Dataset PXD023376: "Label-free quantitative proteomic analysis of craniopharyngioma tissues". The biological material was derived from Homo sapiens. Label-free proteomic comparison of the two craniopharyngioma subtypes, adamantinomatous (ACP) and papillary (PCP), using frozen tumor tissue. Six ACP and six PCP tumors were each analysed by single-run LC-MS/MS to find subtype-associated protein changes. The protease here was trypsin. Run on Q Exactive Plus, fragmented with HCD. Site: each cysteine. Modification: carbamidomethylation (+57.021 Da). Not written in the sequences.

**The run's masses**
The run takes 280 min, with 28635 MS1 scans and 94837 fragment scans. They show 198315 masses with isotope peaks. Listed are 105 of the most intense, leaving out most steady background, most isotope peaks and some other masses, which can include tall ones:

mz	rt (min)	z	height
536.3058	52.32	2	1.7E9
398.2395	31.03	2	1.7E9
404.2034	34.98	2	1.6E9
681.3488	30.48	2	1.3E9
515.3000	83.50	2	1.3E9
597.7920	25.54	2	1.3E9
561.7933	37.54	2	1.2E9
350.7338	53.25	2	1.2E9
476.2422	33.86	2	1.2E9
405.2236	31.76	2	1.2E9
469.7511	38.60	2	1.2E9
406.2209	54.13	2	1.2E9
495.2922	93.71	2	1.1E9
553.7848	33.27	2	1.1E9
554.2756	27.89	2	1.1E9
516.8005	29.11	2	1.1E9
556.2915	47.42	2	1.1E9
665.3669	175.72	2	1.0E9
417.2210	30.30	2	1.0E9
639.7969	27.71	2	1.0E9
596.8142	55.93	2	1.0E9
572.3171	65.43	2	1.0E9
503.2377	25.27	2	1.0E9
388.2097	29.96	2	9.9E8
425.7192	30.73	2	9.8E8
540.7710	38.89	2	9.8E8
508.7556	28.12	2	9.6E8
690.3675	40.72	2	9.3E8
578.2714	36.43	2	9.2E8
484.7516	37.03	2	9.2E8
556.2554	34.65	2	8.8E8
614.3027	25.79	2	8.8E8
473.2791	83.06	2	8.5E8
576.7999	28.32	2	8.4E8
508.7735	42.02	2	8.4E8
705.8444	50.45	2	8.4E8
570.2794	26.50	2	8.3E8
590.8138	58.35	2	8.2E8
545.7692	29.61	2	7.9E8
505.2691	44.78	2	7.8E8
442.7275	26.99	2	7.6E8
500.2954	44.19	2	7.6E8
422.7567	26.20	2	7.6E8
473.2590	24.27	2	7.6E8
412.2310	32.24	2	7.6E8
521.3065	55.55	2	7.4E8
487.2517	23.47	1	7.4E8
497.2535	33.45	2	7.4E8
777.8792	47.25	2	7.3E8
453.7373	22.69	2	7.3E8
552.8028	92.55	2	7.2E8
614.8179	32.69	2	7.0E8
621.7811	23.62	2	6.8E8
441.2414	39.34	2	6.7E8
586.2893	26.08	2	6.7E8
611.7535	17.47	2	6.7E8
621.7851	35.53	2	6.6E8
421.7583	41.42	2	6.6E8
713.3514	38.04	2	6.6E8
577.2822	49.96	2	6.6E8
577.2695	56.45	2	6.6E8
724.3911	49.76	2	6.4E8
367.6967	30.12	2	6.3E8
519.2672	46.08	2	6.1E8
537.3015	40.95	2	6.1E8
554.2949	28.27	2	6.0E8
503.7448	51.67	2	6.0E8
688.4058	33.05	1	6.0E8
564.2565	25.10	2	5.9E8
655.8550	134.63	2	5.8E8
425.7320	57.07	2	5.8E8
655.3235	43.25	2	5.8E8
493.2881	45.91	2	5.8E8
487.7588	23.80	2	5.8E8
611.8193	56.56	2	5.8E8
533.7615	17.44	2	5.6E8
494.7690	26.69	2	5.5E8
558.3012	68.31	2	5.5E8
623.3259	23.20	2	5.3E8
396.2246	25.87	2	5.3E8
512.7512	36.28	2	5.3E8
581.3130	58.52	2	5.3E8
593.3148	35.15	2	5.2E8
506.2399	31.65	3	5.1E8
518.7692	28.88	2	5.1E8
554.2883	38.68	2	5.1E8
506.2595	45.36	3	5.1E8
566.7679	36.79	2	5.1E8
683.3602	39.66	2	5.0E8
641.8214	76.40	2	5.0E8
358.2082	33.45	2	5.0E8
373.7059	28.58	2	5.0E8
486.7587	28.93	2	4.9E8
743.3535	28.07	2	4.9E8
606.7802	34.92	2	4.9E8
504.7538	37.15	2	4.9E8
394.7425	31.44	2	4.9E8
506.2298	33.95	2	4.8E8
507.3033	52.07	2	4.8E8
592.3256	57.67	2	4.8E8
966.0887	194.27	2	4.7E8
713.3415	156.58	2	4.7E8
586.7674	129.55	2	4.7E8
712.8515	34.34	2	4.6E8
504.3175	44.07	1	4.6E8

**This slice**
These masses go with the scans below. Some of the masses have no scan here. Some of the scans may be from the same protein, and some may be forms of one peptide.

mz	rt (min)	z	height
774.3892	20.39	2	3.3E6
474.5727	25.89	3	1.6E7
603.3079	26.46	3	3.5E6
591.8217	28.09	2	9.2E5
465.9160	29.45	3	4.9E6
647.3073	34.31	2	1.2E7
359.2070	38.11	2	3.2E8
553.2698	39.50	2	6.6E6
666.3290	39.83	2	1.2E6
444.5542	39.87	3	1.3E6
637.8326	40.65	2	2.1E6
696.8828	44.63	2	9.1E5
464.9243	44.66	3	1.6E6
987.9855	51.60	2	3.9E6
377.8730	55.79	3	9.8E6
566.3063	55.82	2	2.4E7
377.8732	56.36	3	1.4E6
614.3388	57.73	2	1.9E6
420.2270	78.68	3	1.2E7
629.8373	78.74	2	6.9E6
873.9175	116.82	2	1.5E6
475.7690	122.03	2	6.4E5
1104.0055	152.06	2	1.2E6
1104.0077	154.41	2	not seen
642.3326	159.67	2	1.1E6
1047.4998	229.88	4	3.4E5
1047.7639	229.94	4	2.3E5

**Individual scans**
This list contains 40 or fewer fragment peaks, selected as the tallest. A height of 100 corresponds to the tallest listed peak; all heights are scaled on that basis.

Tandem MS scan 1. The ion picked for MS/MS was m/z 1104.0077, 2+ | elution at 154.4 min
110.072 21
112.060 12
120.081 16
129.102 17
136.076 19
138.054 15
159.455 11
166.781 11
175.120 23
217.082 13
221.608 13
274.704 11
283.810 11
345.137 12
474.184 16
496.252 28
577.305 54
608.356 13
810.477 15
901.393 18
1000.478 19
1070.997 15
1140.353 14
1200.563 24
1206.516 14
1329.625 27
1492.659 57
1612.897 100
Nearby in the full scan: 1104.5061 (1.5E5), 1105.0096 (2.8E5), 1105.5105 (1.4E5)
Fragment ions: 1492.659 = y12, 1329.625 = y11, 1200.563 = y10, 136.076 = Imm-Y, 1000.478 = y8, 129.102 = y1-18, 474.184 = b4, 217.082 = b2, 345.137 = b3
Top hit: TDQELQYESLSEEMTYLK
Certainty: 90%
Close rivals: nothing close

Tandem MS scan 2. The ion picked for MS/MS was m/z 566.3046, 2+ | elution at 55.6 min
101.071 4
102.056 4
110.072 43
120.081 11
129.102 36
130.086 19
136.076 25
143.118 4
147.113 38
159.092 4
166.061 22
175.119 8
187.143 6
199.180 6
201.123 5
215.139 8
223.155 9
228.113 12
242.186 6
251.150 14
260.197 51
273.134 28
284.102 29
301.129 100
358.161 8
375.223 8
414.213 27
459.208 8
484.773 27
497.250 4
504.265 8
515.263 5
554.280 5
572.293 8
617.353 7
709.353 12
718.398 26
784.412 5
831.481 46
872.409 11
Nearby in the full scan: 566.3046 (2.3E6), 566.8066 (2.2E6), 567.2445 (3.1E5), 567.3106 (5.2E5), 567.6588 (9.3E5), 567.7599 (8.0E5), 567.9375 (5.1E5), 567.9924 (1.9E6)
Fragment ions: 301.129 = b2, 260.197 = y2, 831.481 = y7, 110.072 = Imm-H, 147.113 = y1, 129.102 = y1-18, 273.134 = a2, 484.773 = y8^2, 414.213 = b3, 718.398 = y6, 136.076 = Imm-Y, 130.086 = y1-17, 251.150 = internal HL, 872.409 = b7, 223.155 = internal HL-28, 375.223 = y3, 459.208 = internal TIED, 358.161 = internal IED, 215.139 = internal LT, 504.265 = y4, 617.353 = y5, 242.186 = y2-18, 187.143 = internal LT-28, 515.263 = b4, 497.250 = b4-18, 102.056 = Imm-E
Top hit: YHLTIEDLK
Certainty: 99%
Close rivals: nothing close

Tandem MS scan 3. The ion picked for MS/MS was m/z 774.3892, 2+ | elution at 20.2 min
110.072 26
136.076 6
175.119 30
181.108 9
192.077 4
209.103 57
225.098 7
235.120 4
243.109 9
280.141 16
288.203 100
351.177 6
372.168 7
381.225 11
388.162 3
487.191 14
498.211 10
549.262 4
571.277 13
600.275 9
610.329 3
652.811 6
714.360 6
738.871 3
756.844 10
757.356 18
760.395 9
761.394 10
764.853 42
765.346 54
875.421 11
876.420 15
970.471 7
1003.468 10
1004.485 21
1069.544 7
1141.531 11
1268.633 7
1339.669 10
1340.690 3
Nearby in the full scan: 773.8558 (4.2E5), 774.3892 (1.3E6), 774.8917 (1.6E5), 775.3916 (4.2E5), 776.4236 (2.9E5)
Fragment ions: 209.103 = b2, 110.072 = Imm-H, 280.141 = b3, 381.225 = y3, 1339.669 = y13, 181.108 = a2, 970.471 = y9, 1069.544 = y10, 1268.633 = y12, 351.177 = b4, 610.329 = y6, 738.871 = y14^2
Top hit: AHAAQVTCVAASPHK
Certainty: 99%
Close rivals: nothing close

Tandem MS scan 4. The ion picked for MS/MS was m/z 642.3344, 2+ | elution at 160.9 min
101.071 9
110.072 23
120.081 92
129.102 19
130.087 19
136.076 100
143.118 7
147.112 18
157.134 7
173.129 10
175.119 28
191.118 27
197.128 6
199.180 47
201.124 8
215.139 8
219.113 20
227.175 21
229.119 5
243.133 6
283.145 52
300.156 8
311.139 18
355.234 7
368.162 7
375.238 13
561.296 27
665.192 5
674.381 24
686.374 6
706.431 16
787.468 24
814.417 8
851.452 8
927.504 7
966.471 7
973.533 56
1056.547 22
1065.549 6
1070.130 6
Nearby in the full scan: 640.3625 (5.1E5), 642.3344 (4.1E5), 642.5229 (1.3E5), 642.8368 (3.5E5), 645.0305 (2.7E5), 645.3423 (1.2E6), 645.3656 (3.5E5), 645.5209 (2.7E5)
Fragment ions: 136.076 = Imm-Y, 120.081 = Imm-F, 973.533 = y9, 283.145 = a2, 199.180 = internal LL-28, 175.119 = y1, 561.296 = y5, 787.468 = y7, 674.381 = y6, 227.175 = internal LL, 311.139 = b2, 375.238 = y3, 173.129 = internal LS-28, 215.139 = internal EL-28, 201.124 = internal LS, 300.156 = internal GEL, 368.162 = b3, 243.133 = internal EL, 229.119 = internal DL
Top hit: YFGELLADLSR
Certainty: 99%
Close rivals: nothing close

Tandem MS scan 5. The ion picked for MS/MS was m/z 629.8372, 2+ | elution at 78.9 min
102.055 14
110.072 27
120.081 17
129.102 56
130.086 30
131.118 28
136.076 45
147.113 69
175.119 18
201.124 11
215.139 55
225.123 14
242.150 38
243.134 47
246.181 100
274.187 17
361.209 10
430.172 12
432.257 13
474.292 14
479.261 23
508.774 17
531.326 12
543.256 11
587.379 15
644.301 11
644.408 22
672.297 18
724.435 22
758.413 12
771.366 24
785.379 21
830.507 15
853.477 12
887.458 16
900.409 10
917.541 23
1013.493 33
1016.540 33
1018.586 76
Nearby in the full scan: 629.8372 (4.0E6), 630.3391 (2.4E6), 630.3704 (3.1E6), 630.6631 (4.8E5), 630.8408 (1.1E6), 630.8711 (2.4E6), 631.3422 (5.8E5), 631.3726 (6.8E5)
Fragment ions: 246.181 = y2, 147.113 = y1, 129.102 = y1-18, 215.139 = a2, 243.134 = b2, 136.076 = Imm-Y, 1016.540 = y8, 1013.493 = b8, 130.086 = y1-17, 110.072 = Imm-H, 479.261 = internal HLLD, 724.435 = y6, 785.379 = b6, 672.297 = b5, 508.774 = y8^2, 587.379 = y5, 225.123 = b2-18, 474.292 = y4, 102.055 = Imm-E, 853.477 = y7, 430.172 = internal YEH, 543.256 = internal YEHL, 644.301 = a5, 361.209 = y3
Top hit: LEYEHLLDVK
Certainty: 99%
Close rivals: nothing close

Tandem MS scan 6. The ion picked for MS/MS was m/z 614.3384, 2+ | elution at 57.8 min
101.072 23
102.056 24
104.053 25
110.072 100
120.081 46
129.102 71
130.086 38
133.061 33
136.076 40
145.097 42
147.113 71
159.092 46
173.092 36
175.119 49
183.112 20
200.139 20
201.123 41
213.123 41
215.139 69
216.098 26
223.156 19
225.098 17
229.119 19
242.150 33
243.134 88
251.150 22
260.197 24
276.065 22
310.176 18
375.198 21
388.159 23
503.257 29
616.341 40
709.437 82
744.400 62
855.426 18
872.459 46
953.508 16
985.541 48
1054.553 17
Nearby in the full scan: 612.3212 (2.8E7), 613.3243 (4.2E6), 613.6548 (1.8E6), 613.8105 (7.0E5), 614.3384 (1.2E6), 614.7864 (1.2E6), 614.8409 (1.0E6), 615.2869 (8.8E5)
Fragment ions: 243.134 = b2, 215.139 = a2, 744.400 = y6, 175.119 = y1, 985.541 = y8, 872.459 = y7, 616.341 = y5, 503.257 = y4, 102.056 = Imm-E, 101.072 = Imm-Q, 375.198 = y3, 855.426 = y7-17
Top hit: LELQQLQAER
Certainty: 99%
Close rivals: nothing close

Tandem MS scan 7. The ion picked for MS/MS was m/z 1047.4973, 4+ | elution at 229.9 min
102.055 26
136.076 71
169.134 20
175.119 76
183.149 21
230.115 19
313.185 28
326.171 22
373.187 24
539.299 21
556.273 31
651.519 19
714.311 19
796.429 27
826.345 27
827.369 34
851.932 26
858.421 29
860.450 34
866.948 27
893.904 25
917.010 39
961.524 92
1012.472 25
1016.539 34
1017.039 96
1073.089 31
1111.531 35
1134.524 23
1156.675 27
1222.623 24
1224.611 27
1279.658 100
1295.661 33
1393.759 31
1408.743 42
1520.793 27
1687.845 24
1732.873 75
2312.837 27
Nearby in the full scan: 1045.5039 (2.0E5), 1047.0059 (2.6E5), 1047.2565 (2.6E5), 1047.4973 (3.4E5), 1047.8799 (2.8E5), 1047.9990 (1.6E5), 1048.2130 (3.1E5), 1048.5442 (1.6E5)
Fragment ions: 1279.658 = y11, 1017.039 = y18^2 M+1, 175.119 = y1, 136.076 = Imm-Y, 917.010 = y16^2, 860.450 = y15^2, 1016.539 = y18^2, 827.369 = b7, 1073.089 = y19^2, 313.185 = internal QLA, 1520.793 = y13, 796.429 = y14^2, 826.345 = b14^2, 851.932 = y15-17^2, 102.055 = Imm-E, 539.299 = y4
Top hit: HSLECSLTETESNYCTQLAQIQAQIGALEEQLHQVR isolated at M+2
Certainty: 35%
Close rivals: HSLECSLTETESNYCTQ[+0.9840]LAQIQAQIGALEEQLHQVR isolated at M+1, 30%; HSLECSLTETESN[+0.9840]YCTQLAQIQAQIGALEEQLHQVR isolated at M+1, 15%; HSLECSLTETESNYCTQLAQ[+0.9840]IQAQIGALEEQLHQVR isolated at M+1, 5%
The 1 Da shift has two readings: isotope or deamidation.

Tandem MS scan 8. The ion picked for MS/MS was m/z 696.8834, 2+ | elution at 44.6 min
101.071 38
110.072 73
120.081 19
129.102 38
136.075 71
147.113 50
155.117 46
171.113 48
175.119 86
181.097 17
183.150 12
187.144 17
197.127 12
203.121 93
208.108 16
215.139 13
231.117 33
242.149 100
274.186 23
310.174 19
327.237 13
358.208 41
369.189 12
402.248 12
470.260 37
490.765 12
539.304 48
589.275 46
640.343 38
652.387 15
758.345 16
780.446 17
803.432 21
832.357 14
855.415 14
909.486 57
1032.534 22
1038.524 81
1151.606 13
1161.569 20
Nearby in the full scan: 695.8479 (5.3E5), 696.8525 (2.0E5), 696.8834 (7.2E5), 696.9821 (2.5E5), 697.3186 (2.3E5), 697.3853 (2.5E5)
Fragment ions: 242.149 = b3, 175.119 = y1, 1038.524 = y8, 110.072 = Imm-H, 909.486 = y7, 539.304 = y4, 171.113 = b2, 640.343 = y11^2, 101.071 = Imm-Q, 274.186 = y2, 780.446 = y6, 652.387 = y5, 1151.606 = y9, 402.248 = y3
Top hit: IGALEEQLHQVR
Certainty: 99%
Close rivals: nothing close

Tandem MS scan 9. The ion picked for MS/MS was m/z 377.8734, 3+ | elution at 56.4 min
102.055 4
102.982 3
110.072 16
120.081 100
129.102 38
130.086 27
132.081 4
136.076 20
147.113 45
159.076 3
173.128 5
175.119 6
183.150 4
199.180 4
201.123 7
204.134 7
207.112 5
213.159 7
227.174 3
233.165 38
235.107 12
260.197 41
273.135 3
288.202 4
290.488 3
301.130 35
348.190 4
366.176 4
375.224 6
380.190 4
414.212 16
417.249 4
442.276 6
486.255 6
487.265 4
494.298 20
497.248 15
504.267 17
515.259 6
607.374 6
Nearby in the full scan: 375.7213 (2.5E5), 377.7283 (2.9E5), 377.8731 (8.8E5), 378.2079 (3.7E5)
Same neutral mass as scan 2, in a different charge state. Recurring here: that scan's b2, b3, b4, y1, y2, y3 and y4.
Fragment ions: 147.113 = y1, 260.197 = y2, 129.102 = y1-18, 301.130 = b2, 130.086 = y1-17, 136.076 = Imm-Y, 504.267 = y4, 110.072 = Imm-H, 414.212 = b3, 497.248 = b4-18, 375.224 = y3, 515.259 = b4, 486.255 = y4-18, 102.055 = Imm-E, 487.265 = a4, 273.135 = a2
Top hit: YHLTIEDLK
Certainty: 99%
Close rivals: nothing close

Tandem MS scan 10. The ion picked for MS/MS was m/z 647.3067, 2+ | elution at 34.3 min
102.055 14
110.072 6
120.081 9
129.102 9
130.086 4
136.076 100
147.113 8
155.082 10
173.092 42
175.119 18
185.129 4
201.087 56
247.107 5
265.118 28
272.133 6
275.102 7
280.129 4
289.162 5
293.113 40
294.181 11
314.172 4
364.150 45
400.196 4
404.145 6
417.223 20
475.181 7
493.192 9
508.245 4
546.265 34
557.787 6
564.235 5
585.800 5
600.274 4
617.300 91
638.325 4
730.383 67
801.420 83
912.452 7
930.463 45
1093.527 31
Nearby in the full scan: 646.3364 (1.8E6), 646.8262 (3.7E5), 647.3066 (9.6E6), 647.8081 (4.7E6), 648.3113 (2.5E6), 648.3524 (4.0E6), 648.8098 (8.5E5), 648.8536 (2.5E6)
Fragment ions: 136.076 = Imm-Y, 617.300 = y5, 801.420 = y7, 730.383 = y6, 201.087 = b2, 364.150 = b3, 930.463 = y8, 173.092 = a2, 293.113 = internal EY, 546.265 = y4, 1093.527 = y9, 265.118 = internal EY-28, 417.223 = y3, 175.119 = y1, 102.055 = Imm-E, 493.192 = b4, 475.181 = b4-18, 912.452 = y8-18, 275.102 = internal EY-18, 272.133 = y2-17, 289.162 = y2, 564.235 = b5, 600.274 = y5-17, 400.196 = y3-17, 314.172 = internal EAL, 185.129 = internal AL
Top hit: AEYEALAEQNR
Certainty: 99%
Close rivals: nothing close

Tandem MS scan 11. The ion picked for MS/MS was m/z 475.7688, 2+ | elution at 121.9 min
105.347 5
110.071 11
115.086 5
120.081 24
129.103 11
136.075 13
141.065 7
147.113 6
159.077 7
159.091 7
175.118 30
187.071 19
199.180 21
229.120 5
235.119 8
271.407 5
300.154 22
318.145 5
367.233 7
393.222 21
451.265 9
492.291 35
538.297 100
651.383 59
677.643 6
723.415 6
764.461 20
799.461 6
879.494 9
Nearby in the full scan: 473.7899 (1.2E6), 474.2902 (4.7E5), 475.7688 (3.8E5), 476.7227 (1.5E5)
Fragment ions: 538.297 = y4, 651.383 = y5, 175.118 = y1, 300.154 = b3, 764.461 = y6, 187.071 = b2, 136.075 = Imm-Y, 451.265 = y3, 879.494 = y7, 159.077 = a2, 229.120 = internal DL
Top hit: ADLLSYLR
Certainty: 99%
Close rivals: nothing close

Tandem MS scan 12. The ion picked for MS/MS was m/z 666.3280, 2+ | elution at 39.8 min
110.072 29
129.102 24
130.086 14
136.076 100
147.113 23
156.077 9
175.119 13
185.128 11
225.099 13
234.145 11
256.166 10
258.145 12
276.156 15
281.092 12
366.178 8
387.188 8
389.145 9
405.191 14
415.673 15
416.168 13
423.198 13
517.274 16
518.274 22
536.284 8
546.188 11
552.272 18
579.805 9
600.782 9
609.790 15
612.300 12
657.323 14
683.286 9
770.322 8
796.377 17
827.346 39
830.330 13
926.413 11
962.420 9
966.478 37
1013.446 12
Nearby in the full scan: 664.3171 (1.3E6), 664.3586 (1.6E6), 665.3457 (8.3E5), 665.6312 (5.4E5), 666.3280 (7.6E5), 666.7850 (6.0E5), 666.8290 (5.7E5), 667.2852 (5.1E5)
Fragment ions: 136.076 = Imm-Y, 966.478 = y8, 110.072 = Imm-H, 129.102 = y1-18, 147.113 = y1, 518.274 = b5-18, 552.272 = y9^2, 796.377 = y6, 609.790 = y10^2, 276.156 = y2, 657.323 = parent-18^2, 130.086 = y1-17, 423.198 = b4, 258.145 = y2-18, 683.286 = y5, 600.782 = y10-18^2, 366.178 = b3, 536.284 = b5, 387.188 = y3-18
Top hit: IN[+0.9840]HGILYDEEK
Certainty: 99%
Close rivals: nothing close

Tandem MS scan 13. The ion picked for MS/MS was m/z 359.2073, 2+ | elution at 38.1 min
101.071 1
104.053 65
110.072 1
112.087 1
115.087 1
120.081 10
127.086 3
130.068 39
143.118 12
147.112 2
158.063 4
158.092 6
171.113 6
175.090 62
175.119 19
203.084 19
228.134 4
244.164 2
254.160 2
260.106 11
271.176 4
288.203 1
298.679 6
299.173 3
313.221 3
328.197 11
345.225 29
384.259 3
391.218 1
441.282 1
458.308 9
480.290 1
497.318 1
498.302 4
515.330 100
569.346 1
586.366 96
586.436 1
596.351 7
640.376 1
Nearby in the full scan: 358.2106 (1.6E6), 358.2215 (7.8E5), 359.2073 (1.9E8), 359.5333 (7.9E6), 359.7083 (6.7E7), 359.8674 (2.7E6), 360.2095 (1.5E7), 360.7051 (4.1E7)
Fragment ions: 515.330 = y5, 586.366 = y6, 104.053 = Imm-M, 175.090 = a2, 175.119 = y1, 203.084 = b2, 260.106 = b3, 458.308 = y4, 158.092 = y1-17, 498.302 = y5-17, 112.087 = Imm-R-17, 441.282 = y4-17
Top hit: MAGALVR
Certainty: 75%
Close rivals: MAGLAVR, 15%; MAAGVIR, 5%

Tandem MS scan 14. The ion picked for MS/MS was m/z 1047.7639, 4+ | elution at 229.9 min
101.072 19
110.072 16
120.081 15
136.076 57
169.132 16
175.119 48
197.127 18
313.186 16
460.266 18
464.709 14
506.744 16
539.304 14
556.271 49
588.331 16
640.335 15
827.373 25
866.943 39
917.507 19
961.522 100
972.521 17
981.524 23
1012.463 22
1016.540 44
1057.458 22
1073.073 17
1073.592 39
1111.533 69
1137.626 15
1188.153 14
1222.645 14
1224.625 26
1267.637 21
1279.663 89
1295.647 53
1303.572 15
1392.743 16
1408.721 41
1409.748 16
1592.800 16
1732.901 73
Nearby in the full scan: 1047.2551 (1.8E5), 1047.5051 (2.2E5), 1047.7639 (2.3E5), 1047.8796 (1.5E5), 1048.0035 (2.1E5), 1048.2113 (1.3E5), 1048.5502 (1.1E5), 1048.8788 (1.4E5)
Fragment ions: 1279.663 = y11, 136.076 = Imm-Y, 175.119 = y1, 1016.540 = y18^2, 827.373 = b7, 1057.458 = b9, 1267.637 = y22^2, 1073.073 = y19^2, 972.521 = y17-17^2, 110.072 = Imm-H, 313.186 = internal QLA, 1392.743 = y12, 640.335 = y11^2, 464.709 = b8^2, 539.304 = y4, 1222.645 = y10
Top hit: HSLECSLTETESNYCTQLAQIQAQIGALEEQLHQVR isolated at M+3
Certainty: 85%
Close rivals: HSLECSLTETESN[+0.9840]YCTQLAQIQAQIGALEEQLHQVR isolated at M+2, 5%
The 1 Da shift has two readings: isotope or deamidation.

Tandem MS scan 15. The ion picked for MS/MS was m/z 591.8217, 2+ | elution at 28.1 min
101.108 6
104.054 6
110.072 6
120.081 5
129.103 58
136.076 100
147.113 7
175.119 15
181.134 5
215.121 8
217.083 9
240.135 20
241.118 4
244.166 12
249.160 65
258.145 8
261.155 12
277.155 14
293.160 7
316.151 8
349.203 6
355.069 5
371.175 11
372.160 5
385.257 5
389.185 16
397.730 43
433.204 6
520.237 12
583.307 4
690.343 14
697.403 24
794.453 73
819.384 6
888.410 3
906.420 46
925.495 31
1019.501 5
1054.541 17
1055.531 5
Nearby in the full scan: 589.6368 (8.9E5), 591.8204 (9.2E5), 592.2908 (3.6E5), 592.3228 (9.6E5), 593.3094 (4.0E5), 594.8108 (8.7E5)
Fragment ions: 794.453 = y7, 397.730 = y7^2, 925.495 = y8, 697.403 = y6, 240.135 = b2-18, 1054.541 = y9, 389.185 = b3, 175.119 = y1, 371.175 = b3-18, 258.145 = b2, 101.108 = a1, 104.054 = Imm-M, 349.203 = y6^2, 372.160 = b3-17, 385.257 = y3, 583.307 = parent-17^2, 241.118 = b2-17
Top hit: KEMPPTNPIR
Certainty: 90%
Close rivals: nothing close
Probably mixed in: YLSEVASGDNK (2+), giving 147.113 = y1, 261.155 = y2, 277.155 = b2, 433.204 = y4, 520.237 = y5, 690.343 = y7, 819.384 = y8, 906.420 = y9, 1019.501 = y10

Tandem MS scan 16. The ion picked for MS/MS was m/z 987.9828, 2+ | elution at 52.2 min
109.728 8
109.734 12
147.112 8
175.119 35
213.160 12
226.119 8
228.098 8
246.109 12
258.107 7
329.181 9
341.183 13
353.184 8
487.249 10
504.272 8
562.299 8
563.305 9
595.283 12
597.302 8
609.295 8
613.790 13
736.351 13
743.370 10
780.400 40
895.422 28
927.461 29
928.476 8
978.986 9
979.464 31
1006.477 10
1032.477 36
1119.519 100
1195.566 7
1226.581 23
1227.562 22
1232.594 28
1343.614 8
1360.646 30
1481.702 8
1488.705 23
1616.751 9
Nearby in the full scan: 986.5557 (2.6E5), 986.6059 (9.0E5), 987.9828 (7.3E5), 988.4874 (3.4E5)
Fragment ions: 1119.519 = y11, 780.400 = y8, 1032.477 = y10, 175.119 = y1, 979.464 = parent-17^2, 1360.646 = y13, 895.422 = y9, 1232.594 = y12, 1488.705 = y14, 341.183 = b4-18, 736.351 = y14-17^2, 246.109 = b3, 743.370 = b7, 487.249 = b5, 978.986 = parent-18^2, 1616.751 = y15, 329.181 = internal SLQ, 597.302 = b6-18, 1343.614 = y13-17, 1481.702 = b15, 228.098 = b3-18, 1195.566 = b11
Top hit: SASLQQQISHDSGAATFAR
Certainty: 99%
Close rivals: nothing close

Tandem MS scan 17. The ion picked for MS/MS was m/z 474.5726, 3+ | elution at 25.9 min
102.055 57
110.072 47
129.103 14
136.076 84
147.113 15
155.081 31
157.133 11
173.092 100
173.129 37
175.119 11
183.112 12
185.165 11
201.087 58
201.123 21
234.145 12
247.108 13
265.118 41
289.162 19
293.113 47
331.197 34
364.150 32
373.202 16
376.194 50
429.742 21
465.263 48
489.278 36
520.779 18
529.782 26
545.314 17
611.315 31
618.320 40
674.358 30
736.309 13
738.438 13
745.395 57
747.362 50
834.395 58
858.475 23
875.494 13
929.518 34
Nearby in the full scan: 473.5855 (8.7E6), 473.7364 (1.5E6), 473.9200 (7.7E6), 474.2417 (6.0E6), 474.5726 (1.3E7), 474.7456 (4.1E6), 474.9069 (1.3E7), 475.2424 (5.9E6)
Compared with scan 10, the neutral mass is about 128.10 Da heavier. Shared peaks include that scan's b2 and b3. Moved by the same mass: scan 10's y3 to 545.314 (y4 here), y4 to 674.358 (y5 here), y5 to 745.395 (y6 here), y6 to 858.475 (y7 here), y7 to 929.518 (y8 here).
Fragment ions: 173.092 = a2, 136.076 = Imm-Y, 201.087 = b2, 745.395 = y6, 102.055 = Imm-E, 465.263 = y8^2, 293.113 = internal EY, 265.118 = internal EY-28, 929.518 = y8, 364.150 = b3, 611.315 = y10^2, 674.358 = y5, 529.782 = y9^2, 858.475 = y7, 429.742 = y7^2, 520.779 = y9-18^2, 545.314 = y4, 373.202 = y6^2, 147.113 = y1, 129.103 = y1-18
Top hit: AEYEALAEQNRK
Certainty: 99%
Close rivals: nothing close

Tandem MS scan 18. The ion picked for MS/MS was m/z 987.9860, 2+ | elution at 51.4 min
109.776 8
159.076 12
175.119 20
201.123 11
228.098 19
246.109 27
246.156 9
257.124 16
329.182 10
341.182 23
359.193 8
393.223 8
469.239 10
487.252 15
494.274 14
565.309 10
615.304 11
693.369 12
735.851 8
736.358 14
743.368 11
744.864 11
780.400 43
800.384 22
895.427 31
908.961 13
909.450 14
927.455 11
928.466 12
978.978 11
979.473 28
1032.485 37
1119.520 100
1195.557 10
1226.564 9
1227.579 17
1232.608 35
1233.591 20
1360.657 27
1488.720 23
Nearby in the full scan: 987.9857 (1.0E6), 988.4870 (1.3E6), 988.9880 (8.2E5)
Same precursor as scan 16. Shared peaks include that scan's y1, y8, y9, y10, y11, y12, y13 and y14.
Fragment ions: 1119.520 = y11, 780.400 = y8, 1032.485 = y10, 1232.608 = y12, 895.427 = y9, 979.473 = parent-17^2, 1360.657 = y13, 246.109 = b3, 341.182 = b4-18, 1488.720 = y14, 800.384 = y15-17^2, 175.119 = y1, 228.098 = b3-18, 257.124 = internal QQ, 487.252 = b5, 736.358 = y14-18^2 M+1, 494.274 = y4, 693.369 = y7, 159.076 = b2, 201.123 = internal SL, 744.864 = y14^2, 743.368 = b7, 615.304 = b6, 978.978 = parent-18^2, 329.182 = internal SLQ, 469.239 = b5-18, 565.309 = y5, 246.156 = y2, 393.223 = y3, 735.851 = y14-18^2, 359.193 = b4
Top hit: SASLQQQISHDSGAATFAR
Certainty: 99%
Close rivals: nothing close

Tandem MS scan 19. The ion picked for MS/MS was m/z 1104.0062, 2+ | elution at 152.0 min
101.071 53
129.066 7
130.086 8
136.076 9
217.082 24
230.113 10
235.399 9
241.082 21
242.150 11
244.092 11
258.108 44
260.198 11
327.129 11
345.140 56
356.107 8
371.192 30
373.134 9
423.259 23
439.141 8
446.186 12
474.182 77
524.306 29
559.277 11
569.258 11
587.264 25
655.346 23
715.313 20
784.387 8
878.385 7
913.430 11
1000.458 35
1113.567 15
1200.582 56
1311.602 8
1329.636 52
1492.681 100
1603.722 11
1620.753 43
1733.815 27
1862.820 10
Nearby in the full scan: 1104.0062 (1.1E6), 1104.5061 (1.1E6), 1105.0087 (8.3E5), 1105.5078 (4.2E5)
Same precursor as scan 1, but 2 min earlier. The peaks in common include scan 1's b2, b3, b4, y8, y10 and y12.
Fragment ions: 1492.681 = y12, 474.182 = b4, 1200.582 = y10, 345.140 = b3, 101.071 = Imm-Q, 258.108 = internal QE, 1620.753 = y13, 1000.458 = y8, 371.192 = internal QEL, 524.306 = y4, 1733.815 = y14, 587.264 = b5, 217.082 = b2, 655.346 = y5, 423.259 = y3, 446.186 = a4, 569.258 = b5-18, 1603.722 = y13-17, 260.198 = y2, 327.129 = b3-18, 242.150 = internal LQ, 244.092 = internal DQ, 913.430 = y7, 230.113 = internal QE-28, 136.076 = Imm-Y, 373.134 = internal DQE, 784.387 = y6, 1311.602 = y11-18, 130.086 = y1-17, 878.385 = b7
Top hit: TDQELQYESLSEEMTYLK
Certainty: 99%
Close rivals: nothing close

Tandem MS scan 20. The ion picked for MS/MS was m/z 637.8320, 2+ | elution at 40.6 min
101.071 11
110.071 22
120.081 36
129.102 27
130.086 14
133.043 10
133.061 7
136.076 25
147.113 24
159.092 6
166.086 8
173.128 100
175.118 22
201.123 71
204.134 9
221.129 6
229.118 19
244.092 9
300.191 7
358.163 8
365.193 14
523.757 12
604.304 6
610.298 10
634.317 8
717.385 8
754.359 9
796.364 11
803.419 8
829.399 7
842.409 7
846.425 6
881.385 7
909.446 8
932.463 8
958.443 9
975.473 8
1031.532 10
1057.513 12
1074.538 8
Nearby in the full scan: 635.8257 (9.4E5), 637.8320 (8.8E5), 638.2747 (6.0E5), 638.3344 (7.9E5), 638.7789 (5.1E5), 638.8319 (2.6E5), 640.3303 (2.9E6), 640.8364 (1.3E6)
Fragment ions: 173.128 = a2, 201.123 = b2, 129.102 = y1-18, 147.113 = y1, 229.118 = internal VE, 130.086 = y1-17, 1057.513 = y9-17, 958.443 = y8-17, 204.134 = y2, 975.473 = y8, 358.163 = internal VEE, 717.385 = y6, 1074.538 = y9, 829.399 = y7-17, 300.191 = b3, 846.425 = y7, 604.304 = y5
Top hit: TVVEELDQ[+0.9840]RGK
Certainty: 50%
Close rivals: TVVEELDQR[+0.9840]GK, 50%
The peaks do not settle the modification site.

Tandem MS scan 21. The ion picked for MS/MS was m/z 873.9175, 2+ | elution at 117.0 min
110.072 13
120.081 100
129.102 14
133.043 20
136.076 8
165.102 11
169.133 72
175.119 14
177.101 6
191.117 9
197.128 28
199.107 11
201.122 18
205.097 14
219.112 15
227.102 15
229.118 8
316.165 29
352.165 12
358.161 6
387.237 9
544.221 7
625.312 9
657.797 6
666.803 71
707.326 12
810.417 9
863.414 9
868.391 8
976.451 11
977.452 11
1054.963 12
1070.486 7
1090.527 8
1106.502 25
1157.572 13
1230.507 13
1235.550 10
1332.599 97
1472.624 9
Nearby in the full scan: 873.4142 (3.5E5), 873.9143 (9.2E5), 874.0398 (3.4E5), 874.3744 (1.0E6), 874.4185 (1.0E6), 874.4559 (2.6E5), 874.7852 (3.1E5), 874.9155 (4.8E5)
Fragment ions: 120.081 = Imm-F, 1332.599 = y12, 169.133 = internal PV-28, 666.803 = y12^2, 316.165 = b3, 197.128 = internal PV, 1106.502 = y10, 219.112 = b2, 227.102 = internal PE, 175.119 = y1, 707.326 = y5, 199.107 = internal PE-28, 1235.550 = y11, 191.117 = a2, 863.414 = y7, 657.797 = y12-18^2
Top hit: FAPVPEGGEGVMQSWR
Certainty: 99%
Close rivals: nothing close

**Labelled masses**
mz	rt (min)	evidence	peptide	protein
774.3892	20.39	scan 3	AHAAQVTCVAASPHK	WDR77
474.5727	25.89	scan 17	AEYEALAEQNRK	KRT28 (or a close relative)
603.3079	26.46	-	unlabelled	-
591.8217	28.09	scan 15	KEMPPTNPIR	SFN
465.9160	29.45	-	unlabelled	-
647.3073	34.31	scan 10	AEYEALAEQNR	KRT28 (or a close relative)
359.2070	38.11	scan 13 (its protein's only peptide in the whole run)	MAGALVR (uncertain)	MPC1, if the peptide is right (rests on one peptide)
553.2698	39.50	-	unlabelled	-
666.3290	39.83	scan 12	IN[+0.9840]HGILYDEEK	CFHR1 (or a close relative)
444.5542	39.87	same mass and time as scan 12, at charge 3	IN[+0.9840]HGILYDEEK	CFHR1 (or a close relative)
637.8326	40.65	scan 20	TVVEELDQ[+0.9840]RGK (site uncertain)	KRT28 (or a close relative)
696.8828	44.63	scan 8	IGALEEQLHQVR	KRT28 (or a close relative)
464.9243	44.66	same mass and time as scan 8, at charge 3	IGALEEQLHQVR	KRT28 (or a close relative)
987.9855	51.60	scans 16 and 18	SASLQQQISHDSGAATFAR	KRT28 (or a close relative)
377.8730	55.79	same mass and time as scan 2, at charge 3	YHLTIEDLK	KRT28 (or a close relative)
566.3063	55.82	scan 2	YHLTIEDLK	KRT28 (or a close relative)
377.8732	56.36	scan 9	YHLTIEDLK	KRT28 (or a close relative)
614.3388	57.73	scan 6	LELQQLQAER	NES
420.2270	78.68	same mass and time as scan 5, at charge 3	LEYEHLLDVK	KRT28 (or a close relative)
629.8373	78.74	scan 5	LEYEHLLDVK	KRT28 (or a close relative)
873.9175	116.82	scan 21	FAPVPEGGEGVMQSWR	DSG4
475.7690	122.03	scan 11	ADLLSYLR	IL11
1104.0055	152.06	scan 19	TDQELQYESLSEEMTYLK	KRT28 (or a close relative)
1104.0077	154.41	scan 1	TDQELQYESLSEEMTYLK	KRT28 (or a close relative)
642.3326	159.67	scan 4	YFGELLADLSR	POF1B
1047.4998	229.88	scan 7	HSLECSLTETESNYCTQLAQIQAQIGALEEQLHQVR isolated at M+2 (uncertain)	KRT28 (or a close relative)
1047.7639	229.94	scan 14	HSLECSLTETESNYCTQLAQIQAQIGALEEQLHQVR isolated at M+3	KRT28 (or a close relative)

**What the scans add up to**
- Scans 1, 2, 5, 7, 8, 9, 10, 14, 16, 17, 18, 19 and 20: 9 peptides of Keratin, type I cytoskeletal 28 (KRT28, Q7Z3Y7). These scans cover residues 140-148, 208-225, 264-275, 285-303, 328-363, 371-380 and 427-437 of its 464 residues. 2 of the peptides could also come from a close relative.